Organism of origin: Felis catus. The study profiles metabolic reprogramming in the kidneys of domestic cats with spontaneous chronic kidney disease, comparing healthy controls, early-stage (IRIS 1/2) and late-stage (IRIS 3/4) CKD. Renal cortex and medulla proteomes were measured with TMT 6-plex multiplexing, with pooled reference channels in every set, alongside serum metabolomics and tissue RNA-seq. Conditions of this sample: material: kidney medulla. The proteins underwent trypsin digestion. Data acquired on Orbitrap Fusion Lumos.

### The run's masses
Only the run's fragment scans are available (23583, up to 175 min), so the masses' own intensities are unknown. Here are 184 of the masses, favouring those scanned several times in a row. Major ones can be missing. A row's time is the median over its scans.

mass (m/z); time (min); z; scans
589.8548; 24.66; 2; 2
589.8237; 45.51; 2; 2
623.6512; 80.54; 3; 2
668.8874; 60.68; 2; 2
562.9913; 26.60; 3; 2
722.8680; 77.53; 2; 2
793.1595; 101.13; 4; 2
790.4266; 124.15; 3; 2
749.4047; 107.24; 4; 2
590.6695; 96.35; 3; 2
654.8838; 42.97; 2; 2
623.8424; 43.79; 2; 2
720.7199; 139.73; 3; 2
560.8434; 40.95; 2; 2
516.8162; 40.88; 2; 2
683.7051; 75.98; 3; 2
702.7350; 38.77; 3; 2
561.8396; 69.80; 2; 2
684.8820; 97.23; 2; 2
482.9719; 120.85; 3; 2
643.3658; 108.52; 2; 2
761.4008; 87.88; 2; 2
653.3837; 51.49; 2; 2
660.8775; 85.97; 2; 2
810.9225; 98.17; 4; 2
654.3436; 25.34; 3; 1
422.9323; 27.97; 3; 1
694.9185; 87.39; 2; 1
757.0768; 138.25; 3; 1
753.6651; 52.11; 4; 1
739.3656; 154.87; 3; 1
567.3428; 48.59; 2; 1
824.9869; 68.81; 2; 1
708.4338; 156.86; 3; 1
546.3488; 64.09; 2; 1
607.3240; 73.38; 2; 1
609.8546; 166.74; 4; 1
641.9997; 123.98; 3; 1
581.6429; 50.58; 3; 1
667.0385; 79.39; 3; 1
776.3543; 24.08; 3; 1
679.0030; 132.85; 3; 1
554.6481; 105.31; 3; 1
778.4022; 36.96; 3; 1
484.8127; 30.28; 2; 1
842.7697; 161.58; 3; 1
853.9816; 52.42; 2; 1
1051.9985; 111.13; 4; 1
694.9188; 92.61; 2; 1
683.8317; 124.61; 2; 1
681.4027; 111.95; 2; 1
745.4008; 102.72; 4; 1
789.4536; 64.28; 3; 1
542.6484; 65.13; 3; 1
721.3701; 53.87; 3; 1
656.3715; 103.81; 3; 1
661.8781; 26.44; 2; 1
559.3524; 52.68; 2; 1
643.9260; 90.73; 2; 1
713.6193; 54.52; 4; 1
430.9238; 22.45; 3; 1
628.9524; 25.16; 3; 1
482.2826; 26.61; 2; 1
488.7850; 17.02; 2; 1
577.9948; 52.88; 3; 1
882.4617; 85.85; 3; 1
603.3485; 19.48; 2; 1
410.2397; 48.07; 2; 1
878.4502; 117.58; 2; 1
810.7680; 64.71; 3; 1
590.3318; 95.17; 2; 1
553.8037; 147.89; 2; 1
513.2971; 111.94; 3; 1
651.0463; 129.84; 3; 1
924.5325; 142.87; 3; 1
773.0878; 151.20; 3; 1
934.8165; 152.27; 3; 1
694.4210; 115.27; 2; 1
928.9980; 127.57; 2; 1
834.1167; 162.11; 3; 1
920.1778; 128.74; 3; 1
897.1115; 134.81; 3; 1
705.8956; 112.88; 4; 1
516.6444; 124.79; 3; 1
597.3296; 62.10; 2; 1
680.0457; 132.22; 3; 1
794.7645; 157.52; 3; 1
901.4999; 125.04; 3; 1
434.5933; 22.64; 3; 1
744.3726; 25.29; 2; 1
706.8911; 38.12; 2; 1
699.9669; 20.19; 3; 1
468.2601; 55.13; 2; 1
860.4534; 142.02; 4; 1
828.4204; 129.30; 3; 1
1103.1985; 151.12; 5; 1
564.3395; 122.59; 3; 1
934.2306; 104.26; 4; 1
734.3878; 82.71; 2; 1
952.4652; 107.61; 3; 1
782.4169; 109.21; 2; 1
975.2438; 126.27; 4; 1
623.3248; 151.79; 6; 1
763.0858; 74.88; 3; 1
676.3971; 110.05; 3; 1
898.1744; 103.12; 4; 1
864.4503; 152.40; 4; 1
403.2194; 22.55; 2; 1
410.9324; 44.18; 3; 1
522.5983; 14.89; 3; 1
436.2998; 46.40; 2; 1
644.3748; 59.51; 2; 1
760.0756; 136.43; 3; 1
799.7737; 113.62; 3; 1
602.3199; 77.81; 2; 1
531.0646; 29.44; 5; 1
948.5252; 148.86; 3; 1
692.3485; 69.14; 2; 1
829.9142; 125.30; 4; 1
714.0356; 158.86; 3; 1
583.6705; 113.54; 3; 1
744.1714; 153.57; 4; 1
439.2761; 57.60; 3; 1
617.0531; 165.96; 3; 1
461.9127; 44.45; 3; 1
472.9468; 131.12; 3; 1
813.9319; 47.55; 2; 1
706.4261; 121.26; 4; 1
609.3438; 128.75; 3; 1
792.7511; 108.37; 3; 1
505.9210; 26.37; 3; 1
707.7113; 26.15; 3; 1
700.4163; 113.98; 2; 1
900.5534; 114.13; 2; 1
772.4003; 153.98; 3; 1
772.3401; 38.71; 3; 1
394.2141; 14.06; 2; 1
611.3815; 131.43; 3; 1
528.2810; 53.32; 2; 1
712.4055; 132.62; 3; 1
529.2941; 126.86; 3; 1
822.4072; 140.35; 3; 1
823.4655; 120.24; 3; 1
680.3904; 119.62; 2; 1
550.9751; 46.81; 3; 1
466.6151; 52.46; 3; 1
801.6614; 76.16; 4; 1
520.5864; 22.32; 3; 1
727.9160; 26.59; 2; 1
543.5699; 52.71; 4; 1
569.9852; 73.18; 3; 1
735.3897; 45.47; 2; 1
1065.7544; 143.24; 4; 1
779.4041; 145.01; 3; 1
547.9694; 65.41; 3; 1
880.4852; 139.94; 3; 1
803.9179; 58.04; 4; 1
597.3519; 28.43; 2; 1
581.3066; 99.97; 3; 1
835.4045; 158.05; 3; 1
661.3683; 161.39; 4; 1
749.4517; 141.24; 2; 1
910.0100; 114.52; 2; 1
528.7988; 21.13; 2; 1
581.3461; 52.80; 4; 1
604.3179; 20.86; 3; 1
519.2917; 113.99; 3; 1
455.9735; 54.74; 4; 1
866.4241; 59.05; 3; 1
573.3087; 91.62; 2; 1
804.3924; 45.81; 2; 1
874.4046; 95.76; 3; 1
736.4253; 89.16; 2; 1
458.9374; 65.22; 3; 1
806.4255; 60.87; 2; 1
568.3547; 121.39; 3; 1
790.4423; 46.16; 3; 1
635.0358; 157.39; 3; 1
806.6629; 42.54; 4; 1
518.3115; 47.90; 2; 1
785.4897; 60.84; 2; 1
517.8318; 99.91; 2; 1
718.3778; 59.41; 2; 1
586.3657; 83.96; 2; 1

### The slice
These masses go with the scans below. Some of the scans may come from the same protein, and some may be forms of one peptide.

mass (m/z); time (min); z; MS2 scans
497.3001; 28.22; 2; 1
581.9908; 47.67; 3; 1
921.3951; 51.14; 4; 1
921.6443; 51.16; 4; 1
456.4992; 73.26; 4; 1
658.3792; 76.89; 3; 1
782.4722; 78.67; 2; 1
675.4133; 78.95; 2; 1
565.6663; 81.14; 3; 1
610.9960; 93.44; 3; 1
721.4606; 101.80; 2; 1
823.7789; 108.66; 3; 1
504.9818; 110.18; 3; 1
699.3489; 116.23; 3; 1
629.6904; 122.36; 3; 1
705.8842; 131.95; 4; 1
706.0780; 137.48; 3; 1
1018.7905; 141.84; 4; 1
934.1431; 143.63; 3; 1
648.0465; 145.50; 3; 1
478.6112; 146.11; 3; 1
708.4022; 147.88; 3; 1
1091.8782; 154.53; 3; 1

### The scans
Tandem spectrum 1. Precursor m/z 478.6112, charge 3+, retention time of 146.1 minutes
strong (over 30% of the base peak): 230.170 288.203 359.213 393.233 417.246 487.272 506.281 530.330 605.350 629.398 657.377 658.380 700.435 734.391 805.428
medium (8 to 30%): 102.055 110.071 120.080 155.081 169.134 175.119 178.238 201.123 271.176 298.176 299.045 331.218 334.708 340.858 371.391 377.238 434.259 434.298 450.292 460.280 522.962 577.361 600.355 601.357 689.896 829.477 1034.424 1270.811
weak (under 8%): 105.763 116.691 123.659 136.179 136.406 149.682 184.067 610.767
Best candidate: (tmt)-EFVEAVLELR, 0.99
Peak labels: E immonium (102.06) | F immonium (120.08) | y1 (175.12) | cleaved tag (230.17) | y2-NH3 (271.18) | y2 (288.20) | a1 (331.22) | b1 (359.21) | y3 (417.25) | b2 (506.28) | y4 (530.33) | b3 (605.35) | y5 (629.40) | y6 (700.44) | b4 (734.39) | b5 (805.43) | y7 (829.48)

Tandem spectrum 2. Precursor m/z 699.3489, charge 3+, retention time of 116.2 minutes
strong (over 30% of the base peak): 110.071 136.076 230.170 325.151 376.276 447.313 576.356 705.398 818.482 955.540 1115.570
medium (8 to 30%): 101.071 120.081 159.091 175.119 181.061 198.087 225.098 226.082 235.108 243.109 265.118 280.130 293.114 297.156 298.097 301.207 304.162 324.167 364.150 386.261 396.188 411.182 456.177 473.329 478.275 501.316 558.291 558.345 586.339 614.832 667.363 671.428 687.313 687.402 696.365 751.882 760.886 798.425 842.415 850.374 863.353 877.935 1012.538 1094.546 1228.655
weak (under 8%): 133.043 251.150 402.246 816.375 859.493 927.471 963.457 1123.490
Best candidate: QNVAYEYLC(cam)HLEEAK(tmt), 0.99
Peak labels: a1 (101.07) | H immonium (110.07) | C(cam) immonium (133.04) | Y immonium (136.08) | b2-H2O (225.10) | b2-NH3 (226.08) | cleaved tag (230.17) | int(AY) (235.11) | b2 (243.11) | int(HL) (251.15) | int(YE-CO) (265.12) | int(YE) (293.11) | int(C(cam)H) (298.10) | b3-H2O (324.17) | b3-NH3 (325.15) | int(AYE) (364.15) | y1 (376.28) | b4-NH3 (396.19) | int(LC(cam)H) (411.18) | y2 (447.31) | int(YEY) (456.18) | y6++ (478.28) | y7++ (558.29) | y3-H2O (558.35) | y3 (576.36) | y8++ (614.83) | b6-H2O (687.31) | y9++ (696.37) | y4 (705.40) | y10-H2O++ (751.88) | y10++ (760.89) | y5 (818.48) | y11++ (842.42) | b7-H2O (850.37) | y12++ (877.94) | y13++ (927.47) | y6 (955.54) | b8-H2O (963.46) | y7 (1115.57) | b9-H2O (1123.49) | y8 (1228.66)

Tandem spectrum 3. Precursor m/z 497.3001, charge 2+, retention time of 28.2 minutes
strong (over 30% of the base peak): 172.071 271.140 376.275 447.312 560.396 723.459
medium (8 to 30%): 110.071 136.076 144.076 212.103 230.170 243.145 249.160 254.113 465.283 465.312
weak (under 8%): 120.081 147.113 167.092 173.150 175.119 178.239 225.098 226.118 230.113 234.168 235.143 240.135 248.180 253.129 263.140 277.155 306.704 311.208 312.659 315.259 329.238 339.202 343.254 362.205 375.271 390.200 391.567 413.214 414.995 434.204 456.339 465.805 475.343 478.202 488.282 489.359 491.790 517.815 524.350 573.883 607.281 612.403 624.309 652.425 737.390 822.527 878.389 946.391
Best candidate: NGVYLAK(tmt), 0.95
Peak labels: Y immonium (136.08) | a2 (144.08) | b2 (172.07) | cleaved tag (230.17) | int(VY-CO) (235.14) | a3 (243.15) | int(YL-CO) (249.16) | b3-H2O (253.13) | b3-NH3 (254.11) | int(VY) (263.14) | b3 (271.14) | int(YL) (277.16) | y1 (376.28) | b4 (434.20) | y2 (447.31) | y3 (560.40) | y4 (723.46) | y5 (822.53)

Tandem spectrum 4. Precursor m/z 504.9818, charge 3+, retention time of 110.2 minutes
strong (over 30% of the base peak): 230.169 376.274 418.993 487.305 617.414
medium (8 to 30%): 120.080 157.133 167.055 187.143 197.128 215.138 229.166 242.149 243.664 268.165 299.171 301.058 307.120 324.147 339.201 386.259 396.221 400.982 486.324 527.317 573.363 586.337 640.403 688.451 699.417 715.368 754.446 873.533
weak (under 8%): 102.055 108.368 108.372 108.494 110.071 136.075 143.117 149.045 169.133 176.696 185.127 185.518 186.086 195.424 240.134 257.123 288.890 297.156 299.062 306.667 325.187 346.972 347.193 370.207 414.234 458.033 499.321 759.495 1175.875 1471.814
Best candidate: LTAVAAINAAIQK(tmt), 0.99
Peak labels: int(AI-CO) (157.13) | int(AI) (185.13) | int(NA) (186.09) | a2 (187.14) | b2-H2O (197.13) | b2 (215.14) | cleaved tag (230.17) | int(IQ) (242.15) | int(NAA) (257.12) | b3-H2O (268.17) | int(AIN) (299.17) | int(AAIN) (370.21) | y1 (376.27) | y2-H2O (486.32) | y2-NH3 (487.31) | a6 (499.32) | b6 (527.32) | y3 (617.41) | b7 (640.40) | y4 (688.45) | b8 (754.45) | y5 (759.50) | y6 (873.53)

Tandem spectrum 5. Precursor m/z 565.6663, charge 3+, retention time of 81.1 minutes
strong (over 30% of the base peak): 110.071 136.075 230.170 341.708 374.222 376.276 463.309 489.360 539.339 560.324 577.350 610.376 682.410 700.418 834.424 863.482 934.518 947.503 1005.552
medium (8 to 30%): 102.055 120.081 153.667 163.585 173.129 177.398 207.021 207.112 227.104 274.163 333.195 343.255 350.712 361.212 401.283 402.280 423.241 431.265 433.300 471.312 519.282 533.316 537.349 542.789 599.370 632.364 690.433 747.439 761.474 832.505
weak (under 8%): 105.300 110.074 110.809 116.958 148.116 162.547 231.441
Best candidate: (tmt)-LQQTYAALNSK(tmt), 0.99
Peak labels: Y immonium (136.08) | cleaved tag (230.17) | b1 (343.26) | y1 (376.28) | y2 (463.31) | b2 (471.31) | y3-NH3 (560.32) | y3 (577.35) | b3 (599.37) | b4-H2O (682.41) | y4 (690.43) | b4 (700.42) | y5 (761.47) | y6 (832.51) | b5 (863.48) | b6 (934.52) | b7 (1005.55)

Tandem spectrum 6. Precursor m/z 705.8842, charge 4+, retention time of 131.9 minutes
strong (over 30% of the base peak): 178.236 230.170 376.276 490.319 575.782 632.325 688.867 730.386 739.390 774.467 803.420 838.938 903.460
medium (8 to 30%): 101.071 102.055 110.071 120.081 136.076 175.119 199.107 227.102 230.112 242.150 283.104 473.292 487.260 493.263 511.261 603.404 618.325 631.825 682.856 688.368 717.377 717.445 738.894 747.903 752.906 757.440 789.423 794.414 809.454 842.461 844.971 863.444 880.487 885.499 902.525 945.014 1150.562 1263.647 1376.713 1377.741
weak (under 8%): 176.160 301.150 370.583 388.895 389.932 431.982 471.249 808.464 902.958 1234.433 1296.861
Best candidate: (tmt)-ERDVYEELLTQAEIQGNINK(tmt), 0.98
Peak labels: Q immonium (101.07) | E immonium (102.06) | Y immonium (136.08) | int(TQ) (230.11) | cleaved tag (230.17) | int(IQ) (242.15) | int(TQA) (301.15) | y1 (376.28) | y2-NH3 (473.29) | y2 (490.32) | b6++ (511.26) | b7++ (575.78) | y3 (603.40) | b8++ (632.33) | b9++ (688.87) | y4 (717.45) | b10-H2O++ (730.39) | b10++ (739.39) | y5-NH3 (757.44) | y5 (774.47) | b11-H2O++ (794.41) | b11++ (803.42) | b12++ (838.94) | y6-NH3 (885.50) | y6 (902.53) | b13++ (903.46) | b7 (1150.56) | b8 (1263.65)

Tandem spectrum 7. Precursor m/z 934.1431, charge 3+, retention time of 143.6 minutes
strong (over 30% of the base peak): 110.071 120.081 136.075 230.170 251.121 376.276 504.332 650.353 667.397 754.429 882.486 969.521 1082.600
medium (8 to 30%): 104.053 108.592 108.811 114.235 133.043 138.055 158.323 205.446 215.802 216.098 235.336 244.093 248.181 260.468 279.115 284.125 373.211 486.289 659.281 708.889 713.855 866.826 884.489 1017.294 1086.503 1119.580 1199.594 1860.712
Best candidate: MFLGDNAHLSIINEYLSQSYQK(tmt), 0.99
Peak labels: M immonium (104.05) | H immonium (110.07) | F immonium (120.08) | Y immonium (136.08) | int(SQ) (216.10) | cleaved tag (230.17) | int(NE) (244.09) | a2 (251.12) | b2 (279.12) | y1 (376.28) | y2 (504.33) | y3 (667.40) | b13++ (713.86) | y4 (754.43) | y5 (882.49) | y6 (969.52) | y7 (1082.60) | b10 (1086.50) | b11 (1199.59)

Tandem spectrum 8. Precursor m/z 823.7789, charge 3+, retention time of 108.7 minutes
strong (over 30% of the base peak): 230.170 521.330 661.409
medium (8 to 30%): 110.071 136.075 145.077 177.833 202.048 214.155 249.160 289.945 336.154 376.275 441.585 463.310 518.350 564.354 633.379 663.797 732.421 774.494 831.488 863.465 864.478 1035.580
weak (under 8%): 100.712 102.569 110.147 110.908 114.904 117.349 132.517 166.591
Best candidate: K(tmt)YPNVFGIGDC(cam)TNLPTSK(tmt), 0.98
Peak labels: Y immonium (136.08) | cleaved tag (230.17) | y1 (376.28) | y2 (463.31) | b2 (521.33) | y3 (564.35) | y4 (661.41) | b4 (732.42) | y5 (774.49) | b5 (831.49) | b7 (1035.58)

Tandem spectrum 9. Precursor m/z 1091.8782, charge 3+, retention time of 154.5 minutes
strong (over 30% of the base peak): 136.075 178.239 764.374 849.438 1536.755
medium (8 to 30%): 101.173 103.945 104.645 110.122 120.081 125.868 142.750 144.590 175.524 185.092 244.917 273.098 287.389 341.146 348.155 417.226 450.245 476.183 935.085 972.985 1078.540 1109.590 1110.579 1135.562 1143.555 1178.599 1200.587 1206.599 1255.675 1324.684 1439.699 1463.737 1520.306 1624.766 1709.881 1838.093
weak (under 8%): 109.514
Best candidate: (ac)-AAYPYRPGPGAGPAGGAALPDQSFLWNVFQR, 0.90
Peak labels: F immonium (120.08) | Y immonium (136.08) | b2 (185.09) | int(PDQ) (341.15) | b3 (348.16) | int(PYR) (417.23) | y3 (450.25) | b6 (764.37) | y6 (849.44) | y8 (1109.59) | b11 (1143.56) | y23++ (1178.60) | b12 (1200.59) | y10 (1324.68) | y11 (1439.70) | y28++ (1463.74) | y12 (1536.76) | b18 (1624.77)

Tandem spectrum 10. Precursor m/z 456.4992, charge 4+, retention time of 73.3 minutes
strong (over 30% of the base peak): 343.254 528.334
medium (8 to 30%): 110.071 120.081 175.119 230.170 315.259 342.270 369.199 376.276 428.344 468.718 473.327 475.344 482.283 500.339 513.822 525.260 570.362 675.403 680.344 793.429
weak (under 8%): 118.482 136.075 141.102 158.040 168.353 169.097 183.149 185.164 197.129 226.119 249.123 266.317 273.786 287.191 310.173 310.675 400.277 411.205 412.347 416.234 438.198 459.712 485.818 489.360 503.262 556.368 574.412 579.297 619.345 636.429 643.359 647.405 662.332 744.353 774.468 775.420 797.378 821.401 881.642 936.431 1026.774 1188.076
Best candidate: (tmt)-GLGAFVIDSDHLGHR, 0.99
Peak labels: H immonium (110.07) | F immonium (120.08) | y1 (175.12) | cleaved tag (230.17) | b1 (287.19) | y5++ (310.17) | y3 (369.20) | b2 (400.28) | y7++ (411.21) | y8-H2O++ (459.71) | y8++ (468.72) | y4 (482.28) | a4 (500.34) | y9++ (525.26) | b4 (528.33) | y5 (619.35) | a5 (647.41) | b5 (675.40) | b6 (774.47) | y7 (821.40) | y8 (936.43)

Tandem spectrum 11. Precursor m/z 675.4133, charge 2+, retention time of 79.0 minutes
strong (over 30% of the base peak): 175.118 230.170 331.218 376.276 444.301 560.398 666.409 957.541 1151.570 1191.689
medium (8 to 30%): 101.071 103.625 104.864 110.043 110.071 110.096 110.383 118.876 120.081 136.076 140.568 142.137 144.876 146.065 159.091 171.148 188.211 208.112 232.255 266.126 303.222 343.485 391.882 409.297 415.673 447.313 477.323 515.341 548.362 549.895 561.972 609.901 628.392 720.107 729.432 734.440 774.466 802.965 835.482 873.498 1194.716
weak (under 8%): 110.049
Best candidate: (tmt)-TLATWATK(tmt), 0.99
Peak labels: W immonium (159.09) | cleaved tag (230.17) | a1 (303.22) | b1 (331.22) | y1 (376.28) | b2 (444.30) | y2 (477.32) | b3 (515.34) | y3 (548.36) | parent-H2O++ (666.41) | y4 (734.44) | y5 (835.48) | b6 (873.50)

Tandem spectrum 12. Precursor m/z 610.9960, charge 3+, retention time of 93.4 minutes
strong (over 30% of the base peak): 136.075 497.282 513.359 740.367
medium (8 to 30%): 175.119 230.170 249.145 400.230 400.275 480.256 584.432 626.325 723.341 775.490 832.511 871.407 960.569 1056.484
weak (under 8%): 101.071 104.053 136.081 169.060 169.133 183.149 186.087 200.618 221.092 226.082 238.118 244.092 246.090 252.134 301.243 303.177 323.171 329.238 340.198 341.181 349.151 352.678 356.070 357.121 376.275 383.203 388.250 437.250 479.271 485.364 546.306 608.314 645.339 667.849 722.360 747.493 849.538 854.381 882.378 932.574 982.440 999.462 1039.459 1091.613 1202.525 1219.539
Best candidate: (tmt)-VALVYGQMNEPPGAR, 0.99
Peak labels: Q immonium (101.07) | M immonium (104.05) | Y immonium (136.08) | y1 (175.12) | int(GQ) (186.09) | y4++ (200.62) | int(YG) (221.09) | int(NE-H2O) (226.08) | cleaved tag (230.17) | int(NE) (244.09) | int(MN) (246.09) | y5++ (249.15) | int(PPG) (252.13) | a1 (301.24) | y3 (303.18) | int(PPGA) (323.17) | b1 (329.24) | int(YGQ) (349.15) | y4-NH3 (383.20) | y4 (400.23) | b2 (400.28) | y5-NH3 (480.26) | a3 (485.36) | y5 (497.28) | b3 (513.36) | y6-H2O (608.31) | y6 (626.33) | y7-H2O (722.36) | y7-NH3 (723.34) | y7 (740.37) | a5 (747.49) | b5 (775.49) | b6 (832.51) | y8-NH3 (854.38) | y8 (871.41) | a7 (932.57) | b7 (960.57) | y9-NH3 (982.44) | y9 (999.46) | y10-NH3 (1039.46) | y10 (1056.48) | b8 (1091.61) | y11-NH3 (1202.53)

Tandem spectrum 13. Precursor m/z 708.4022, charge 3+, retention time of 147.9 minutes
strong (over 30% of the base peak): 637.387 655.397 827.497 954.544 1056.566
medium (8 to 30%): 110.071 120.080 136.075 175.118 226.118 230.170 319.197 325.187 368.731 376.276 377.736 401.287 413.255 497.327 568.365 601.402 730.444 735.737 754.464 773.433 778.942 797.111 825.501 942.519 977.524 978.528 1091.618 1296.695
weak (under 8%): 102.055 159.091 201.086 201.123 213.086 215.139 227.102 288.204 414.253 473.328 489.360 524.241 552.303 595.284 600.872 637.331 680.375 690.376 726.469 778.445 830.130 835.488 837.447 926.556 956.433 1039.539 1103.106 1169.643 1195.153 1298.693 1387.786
Best candidate: (tmt)-GPIASVAELNDPESILLR, 0.99
Peak labels: E immonium (102.06) | y1 (175.12) | int(AE) (201.09) | int(SI) (201.12) | int(DP) (213.09) | int(PE) (227.10) | cleaved tag (230.17) | y2 (288.20) | y3 (401.29) | y7++ (414.25) | b3 (497.33) | b4 (568.37) | y5 (601.40) | b5-H2O (637.39) | b5 (655.40) | a6 (726.47) | y6 (730.44) | b6 (754.46) | b7 (825.50) | y7 (827.50) | y8 (942.52) | b8 (954.54) | y9-NH3 (1039.54) | y9 (1056.57) | y10 (1169.64) | b11 (1296.70) | y11 (1298.69)

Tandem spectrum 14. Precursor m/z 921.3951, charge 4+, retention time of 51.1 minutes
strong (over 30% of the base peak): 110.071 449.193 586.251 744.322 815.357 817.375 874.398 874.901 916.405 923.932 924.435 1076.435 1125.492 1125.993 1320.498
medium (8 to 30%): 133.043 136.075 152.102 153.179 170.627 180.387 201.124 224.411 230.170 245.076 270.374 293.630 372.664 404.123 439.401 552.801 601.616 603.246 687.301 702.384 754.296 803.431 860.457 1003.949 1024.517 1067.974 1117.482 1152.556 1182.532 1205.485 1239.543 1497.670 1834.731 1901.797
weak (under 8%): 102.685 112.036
Best candidate: (tmt)-IQC(cam)ATGYEQSEHNVC(cam)QDIDEC(cam)TAGTHNC(cam)R, 0.99
Peak labels: H immonium (110.07) | C(cam) immonium (133.04) | Y immonium (136.08) | cleaved tag (230.17) | int(DE) (245.08) | y4++ (293.63) | y6++ (372.66) | int(C(cam)QD) (404.12) | y3 (449.19) | y4 (586.25) | y10++ (603.25) | y5 (687.30) | b4 (702.38) | y6 (744.32) | b5 (803.43) | y7 (815.36) | b12++ (817.38) | b6 (860.46) | b13++ (874.40) | b13++ 13C (874.90) | y8 (916.41) | b14++ (923.93) | b14++ 13C (924.44) | b15++ (1003.95) | b16++ (1067.97) | y9 (1076.44) | b17++ (1125.49) | b17++ 13C (1125.99) | b8 (1152.56) | y10 (1205.49) | b19++ (1239.54) | y11 (1320.50)

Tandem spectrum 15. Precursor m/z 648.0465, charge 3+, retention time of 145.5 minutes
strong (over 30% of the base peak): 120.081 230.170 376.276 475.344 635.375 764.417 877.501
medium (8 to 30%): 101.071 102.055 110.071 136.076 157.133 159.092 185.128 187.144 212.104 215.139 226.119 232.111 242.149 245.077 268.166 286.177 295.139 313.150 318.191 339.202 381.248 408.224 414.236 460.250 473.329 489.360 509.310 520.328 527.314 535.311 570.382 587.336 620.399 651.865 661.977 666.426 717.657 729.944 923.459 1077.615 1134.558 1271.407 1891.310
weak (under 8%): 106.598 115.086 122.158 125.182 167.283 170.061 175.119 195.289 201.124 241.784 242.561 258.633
Best candidate: AITIAGIPQSIIEC(cam)VK(tmt), 0.99
Peak labels: Q immonium (101.07) | E immonium (102.06) | a2 (157.13) | b2 (185.13) | int(IT-CO) (187.14) | int(SI) (201.12) | int(IT) (215.14) | int(PQ) (226.12) | cleaved tag (230.17) | int(IAG) (242.15) | b3-H2O (268.17) | b3 (286.18) | int(PQS-H2O) (295.14) | int(PQS) (313.15) | y3++ (318.19) | int(IPQ) (339.20) | y1 (376.28) | b4-H2O (381.25) | y2 (475.34) | b6-H2O (509.31) | b6 (527.31) | y3 (635.38) | y9++ (651.87) | y4 (764.42) | y5 (877.50) | y7 (1077.62)

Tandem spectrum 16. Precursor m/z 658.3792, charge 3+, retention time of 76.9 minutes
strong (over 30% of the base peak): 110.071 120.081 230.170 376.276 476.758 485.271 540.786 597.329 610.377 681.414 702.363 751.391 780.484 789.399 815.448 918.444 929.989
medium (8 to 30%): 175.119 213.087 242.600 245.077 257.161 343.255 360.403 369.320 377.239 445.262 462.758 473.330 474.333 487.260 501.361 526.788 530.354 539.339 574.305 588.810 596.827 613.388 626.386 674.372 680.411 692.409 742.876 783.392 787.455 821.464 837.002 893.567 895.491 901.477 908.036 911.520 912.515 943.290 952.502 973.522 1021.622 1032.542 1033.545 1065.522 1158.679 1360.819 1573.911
Best candidate: (tmt)-TNEQIHQLVAAYK(tmt), 0.99
Peak labels: H immonium (110.07) | cleaved tag (230.17) | y1 (376.28) | b2 (445.26) | b6++ (476.76) | y2 (539.34) | b7++ (540.79) | b3 (574.31) | b8-NH3++ (588.81) | b8++ (597.33) | y3 (610.38) | a4 (674.37) | y4 (681.41) | b4 (702.36) | y5 (780.48) | a5 (787.46) | b5 (815.45) | y6 (893.57) | b6 (952.50) | y7 (1021.62) | y8 (1158.68)

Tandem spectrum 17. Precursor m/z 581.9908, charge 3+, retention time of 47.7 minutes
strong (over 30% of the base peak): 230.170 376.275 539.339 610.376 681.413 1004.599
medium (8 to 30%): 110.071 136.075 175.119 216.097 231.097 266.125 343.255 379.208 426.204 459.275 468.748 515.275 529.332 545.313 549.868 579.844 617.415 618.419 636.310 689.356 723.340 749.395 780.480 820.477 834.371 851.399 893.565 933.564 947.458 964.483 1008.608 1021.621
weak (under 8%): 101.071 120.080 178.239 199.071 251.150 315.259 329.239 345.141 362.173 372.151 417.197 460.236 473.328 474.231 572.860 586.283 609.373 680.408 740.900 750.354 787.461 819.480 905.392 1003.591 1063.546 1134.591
Against scan 16, the neutral mass is about 229.17 Da lighter. Shared peaks include that scan's y1, y2, y3, y4, y5, y6 and y7. Moved by the same mass, divided by the ion's charge: scan 16's b2 to 216.10, b3 to 345.14, b5 to 586.28, b6 to 723.34, b6++ to 362.17.
Best candidate: TNEQIHQLVAAYK(tmt), 0.99
Peak labels: Q immonium (101.07) | H immonium (110.07) | Y immonium (136.08) | b2-NH3 (199.07) | b2 (216.10) | cleaved tag (230.17) | int(IH) (251.15) | int(HQ) (266.13) | b3 (345.14) | b6++ (362.17) | int(NEQ) (372.15) | y1 (376.28) | int(QIH) (379.21) | b7-H2O++ (417.20) | b7++ (426.20) | b8-NH3++ (474.23) | y2 (539.34) | y8++ (579.84) | b5 (586.28) | y3 (610.38) | y4 (681.41) | b6 (723.34) | y5 (780.48) | b7-NH3 (834.37) | b7 (851.40) | y6 (893.57) | b8-NH3 (947.46) | b8 (964.48) | y7-NH3 (1004.60) | y7 (1021.62) | b9 (1063.55) | b10 (1134.59)

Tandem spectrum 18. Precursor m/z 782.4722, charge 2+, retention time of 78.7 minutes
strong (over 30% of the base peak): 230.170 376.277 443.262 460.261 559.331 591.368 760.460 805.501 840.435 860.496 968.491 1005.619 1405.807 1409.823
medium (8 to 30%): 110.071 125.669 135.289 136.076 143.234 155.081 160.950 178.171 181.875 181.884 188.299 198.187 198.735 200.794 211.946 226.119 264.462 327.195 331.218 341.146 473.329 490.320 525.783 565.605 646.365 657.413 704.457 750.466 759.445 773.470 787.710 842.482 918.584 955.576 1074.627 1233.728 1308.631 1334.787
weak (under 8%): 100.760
Best candidate: (tmt)-TEVSLTLTNK(tmt), 0.99
Peak labels: cleaved tag (230.17) | b1 (331.22) | y1 (376.28) | b2 (460.26) | y2 (490.32) | b3 (559.33) | y3 (591.37) | b4 (646.37) | y4 (704.46) | b5 (759.45) | parent-H2O++ (773.47) | y5 (805.50) | b6-H2O (842.48) | b6 (860.50) | y6 (918.58) | b7-H2O (955.58) | y7 (1005.62) | b8 (1074.63) | y9 (1233.73)

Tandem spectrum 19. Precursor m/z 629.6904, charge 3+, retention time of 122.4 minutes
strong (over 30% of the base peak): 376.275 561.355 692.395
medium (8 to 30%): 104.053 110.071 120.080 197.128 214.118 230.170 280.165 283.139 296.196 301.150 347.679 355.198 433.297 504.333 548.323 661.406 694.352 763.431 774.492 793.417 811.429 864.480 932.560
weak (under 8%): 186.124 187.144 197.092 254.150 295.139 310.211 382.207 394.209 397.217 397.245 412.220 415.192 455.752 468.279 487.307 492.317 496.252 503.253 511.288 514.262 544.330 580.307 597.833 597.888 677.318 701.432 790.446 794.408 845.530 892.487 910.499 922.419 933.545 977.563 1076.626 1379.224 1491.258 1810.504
Best candidate: VNSVNPTVVLTAMGQK(tmt), 0.99
Peak labels: M immonium (104.05) | a2 (186.12) | b2-NH3 (197.09) | b2 (214.12) | cleaved tag (230.17) | b3-H2O (283.14) | b3 (301.15) | y1 (376.28) | b4-H2O (382.21) | int(PTVV) (397.25) | int(VNPT) (412.22) | int(NSVN) (415.19) | y2-NH3 (487.31) | b5-H2O (496.25) | y2 (504.33) | b5 (514.26) | y3-NH3 (544.33) | y3 (561.36) | y4 (692.40) | b7-H2O (694.35) | y5 (763.43) | b8-H2O (793.42) | b8-NH3 (794.41) | b8 (811.43) | y6 (864.48) | b9-H2O (892.49) | b9 (910.50) | y7 (977.56) | y8 (1076.63)

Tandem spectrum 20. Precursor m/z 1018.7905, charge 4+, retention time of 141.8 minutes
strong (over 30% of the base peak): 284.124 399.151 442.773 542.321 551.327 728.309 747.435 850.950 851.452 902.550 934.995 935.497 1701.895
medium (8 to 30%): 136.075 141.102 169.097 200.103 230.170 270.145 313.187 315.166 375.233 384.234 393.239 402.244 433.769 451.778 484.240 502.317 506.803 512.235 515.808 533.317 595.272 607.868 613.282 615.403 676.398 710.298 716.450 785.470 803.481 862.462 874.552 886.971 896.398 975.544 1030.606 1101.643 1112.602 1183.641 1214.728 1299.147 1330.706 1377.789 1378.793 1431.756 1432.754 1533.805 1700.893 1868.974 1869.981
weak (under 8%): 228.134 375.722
Best candidate: K(tmt)GSITSVQAIYVPADDLTDPAPATTFAHLDATTVLSR, 0.98
Peak labels: Y immonium (136.08) | int(PA-CO) (141.10) | int(PA) (169.10) | int(QA) (200.10) | int(VQ) (228.13) | cleaved tag (230.17) | int(PAT) (270.15) | int(PAD) (284.12) | int(QAI) (313.19) | int(SVQ) (315.17) | y3 (375.23) | b6-H2O++ (393.24) | int(PADD) (399.15) | b6++ (402.24) | b7-H2O++ (442.77) | b7++ (451.78) | b3 (502.32) | b8-H2O++ (506.80) | int(PADDL) (512.24) | b8++ (515.81) | b9-H2O++ (542.32) | b9++ (551.33) | b10++ (607.87) | int(PADDLT) (613.28) | b4 (615.40) | y6 (676.40) | b5 (716.45) | y7 (747.44) | b6-H2O (785.47) | b6 (803.48) | y16++ (850.95) | y16++ 13C (851.45) | y8 (862.46) | a7 (874.55) | b7 (902.55) | y18++ (935.00) | y18++ 13C (935.50) | y9 (975.54) | b8 (1030.61) | b9 (1101.64) | y10 (1112.60) | y11 (1183.64) | b10 (1214.73) | y12 (1330.71) | b11 (1377.79) | b11 13C (1378.79) | y13 (1431.76) | y13 13C (1432.75) | y16 (1700.89) | y16 13C (1701.90) | y18 (1868.97) | y18 13C (1869.98)

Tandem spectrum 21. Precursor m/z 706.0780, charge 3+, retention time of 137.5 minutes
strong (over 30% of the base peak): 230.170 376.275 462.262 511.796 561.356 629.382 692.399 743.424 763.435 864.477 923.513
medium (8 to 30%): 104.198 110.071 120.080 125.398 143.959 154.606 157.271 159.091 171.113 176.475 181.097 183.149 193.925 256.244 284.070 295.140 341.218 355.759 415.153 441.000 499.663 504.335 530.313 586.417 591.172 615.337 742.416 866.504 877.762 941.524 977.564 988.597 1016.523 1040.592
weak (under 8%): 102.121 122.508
Relative to scan 19, the neutral mass is about 229.16 Da heavier. Shared peaks include that scan's y1, y2, y3, y4, y5, y6 and y7. Shifted by that mass: scan 19's b3 to 530.31, b5 to 743.42, b8 to 1040.59.
Best candidate: (tmt)-VNSVNPTVVLTAMGQK(tmt), 0.99
Peak labels: cleaved tag (230.17) | y1 (376.28) | y2 (504.34) | b3 (530.31) | y3 (561.36) | b4 (629.38) | y4 (692.40) | b5 (743.42) | y5 (763.44) | y6 (864.48) | b7-H2O (923.51) | b7 (941.52) | y7 (977.56) | b8 (1040.59)

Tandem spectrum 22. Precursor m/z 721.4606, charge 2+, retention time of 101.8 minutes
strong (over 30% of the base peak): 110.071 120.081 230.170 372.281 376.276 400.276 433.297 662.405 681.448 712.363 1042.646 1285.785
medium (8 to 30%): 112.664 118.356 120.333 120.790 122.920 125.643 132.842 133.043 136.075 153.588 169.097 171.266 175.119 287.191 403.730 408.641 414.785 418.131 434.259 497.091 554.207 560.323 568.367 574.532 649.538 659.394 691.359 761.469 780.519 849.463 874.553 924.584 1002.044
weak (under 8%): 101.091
Best candidate: (tmt)-GLPALVTGAGK(tmt), 0.99
Peak labels: int(PA) (169.10) | cleaved tag (230.17) | b1 (287.19) | a2 (372.28) | y1 (376.28) | b2 (400.28) | y2 (433.30) | b4 (568.37) | y5 (662.41) | b5 (681.45) | y6 (761.47) | b6 (780.52) | y7 (874.55) | y9 (1042.65)

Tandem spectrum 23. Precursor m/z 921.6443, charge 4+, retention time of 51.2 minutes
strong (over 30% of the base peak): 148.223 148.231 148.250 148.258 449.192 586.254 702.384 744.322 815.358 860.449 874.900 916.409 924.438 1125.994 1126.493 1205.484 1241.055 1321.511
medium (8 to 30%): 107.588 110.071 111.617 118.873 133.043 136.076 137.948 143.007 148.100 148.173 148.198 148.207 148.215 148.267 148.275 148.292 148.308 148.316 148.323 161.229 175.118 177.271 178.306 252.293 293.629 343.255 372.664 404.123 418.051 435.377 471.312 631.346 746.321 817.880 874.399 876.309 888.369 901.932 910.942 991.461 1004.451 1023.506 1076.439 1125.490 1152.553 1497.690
Best candidate: (tmt)-IQC(cam)ATGYEQSEHNVC(cam)QDIDEC(cam)TAGTHNC(cam)R at M+1, 0.50; or (tmt)-IQC(cam)ATGYEQSEHN(deam)VC(cam)QDIDEC(cam)TAGTHNC(cam)R, 0.20; or (tmt)-IQC(cam)ATGYEQ(deam)SEHNVC(cam)QDIDEC(cam)TAGTHNC(cam)R, 0.20
Peak labels (best match): H immonium (110.07) | C(cam) immonium (133.04) | Y immonium (136.08) | y1 (175.12) | y4++ (293.63) | b1 (343.26) | y6++ (372.66) | int(C(cam)QD) (404.12) | y3 (449.19) | b2 (471.31) | y4 (586.25) | b3 (631.35) | b4 (702.38) | y6 (744.32) | y7 (815.36) | b6 (860.45) | b13++ (874.40) | b13++ 13C (874.90) | y8 (916.41) | b7 (1023.51) | y9 (1076.44) | b17++ (1125.49) | b17++ 13C (1125.99) | b17++ 13C2 (1126.49) | b8 (1152.55) | y10 (1205.48) | y22-H2O++ (1321.51)

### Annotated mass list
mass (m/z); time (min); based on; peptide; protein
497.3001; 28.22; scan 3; NGVYLAK(tmt); IQGAP1
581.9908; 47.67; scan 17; TNEQIHQLVAAYK(tmt); ANXA6
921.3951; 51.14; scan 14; (tmt)-IQC(cam)ATGYEQSEHNVC(cam)QDIDEC(cam)TAGTHNC(cam)R; EFEMP1
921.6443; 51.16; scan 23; (tmt)-IQC(cam)ATGYEQSEHNVC(cam)QDIDEC(cam)TAGTHNC(cam)R at M+1 (modification uncertain); EFEMP1
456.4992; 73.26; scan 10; (tmt)-GLGAFVIDSDHLGHR; COASY
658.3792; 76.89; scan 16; (tmt)-TNEQIHQLVAAYK(tmt); ANXA6
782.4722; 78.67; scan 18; (tmt)-TEVSLTLTNK(tmt); IQGAP1
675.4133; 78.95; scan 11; (tmt)-TLATWATK(tmt); KPNB1
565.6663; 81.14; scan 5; (tmt)-LQQTYAALNSK(tmt); IQGAP1
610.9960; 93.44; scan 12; (tmt)-VALVYGQMNEPPGAR; ATP5F1B
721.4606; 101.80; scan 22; (tmt)-GLPALVTGAGK(tmt); Carbonyl reductase [NADPH] 2-like (A0ABI7Y459)
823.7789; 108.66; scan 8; K(tmt)YPNVFGIGDC(cam)TNLPTSK(tmt); CBLIF
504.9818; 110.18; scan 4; LTAVAAINAAIQK(tmt); IQGAP1
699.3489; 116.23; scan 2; QNVAYEYLC(cam)HLEEAK(tmt); IQGAP1
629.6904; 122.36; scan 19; VNSVNPTVVLTAMGQK(tmt); Carbonyl reductase [NADPH] 2-like (A0ABI7Y459)
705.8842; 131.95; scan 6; (tmt)-ERDVYEELLTQAEIQGNINK(tmt); IQGAP1
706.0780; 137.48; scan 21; (tmt)-VNSVNPTVVLTAMGQK(tmt); Carbonyl reductase [NADPH] 2-like (A0ABI7Y459)
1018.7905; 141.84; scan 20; K(tmt)GSITSVQAIYVPADDLTDPAPATTFAHLDATTVLSR; ATP5F1B
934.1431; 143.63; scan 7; MFLGDNAHLSIINEYLSQSYQK(tmt); IQGAP1
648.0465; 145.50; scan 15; AITIAGIPQSIIEC(cam)VK(tmt); PCBP2
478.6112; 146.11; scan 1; (tmt)-EFVEAVLELR; MACROH2A1
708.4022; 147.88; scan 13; (tmt)-GPIASVAELNDPESILLR; ENG
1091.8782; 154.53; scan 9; (ac)-AAYPYRPGPGAGPAGGAALPDQSFLWNVFQR; ABHD5

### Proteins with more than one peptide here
- Scans 2, 3, 4, 5, 6, 7 and 18: 7 peptides of IQ motif containing GTPase activating protein 1 (IQGAP1, A0ABI7Y4J9). These scans cover residues 37-51, 74-80, 283-302, 389-401, 1240-1261, 1359-1368 and 1506-1516 of its 1657 residues.
- Scans 12 and 20: 2 peptides of ATP synthase subunit beta (ATP5F1B, A0ABI7XJT4). These scans cover residues 265-279 and 351-387 of its 528 residues.
- Scans 19, 21 and 22: 2 peptides of Carbonyl reductase [NADPH] 2-like (A0ABI7Y459). These scans cover residues 77-87 and 244-259 of its 314 residues.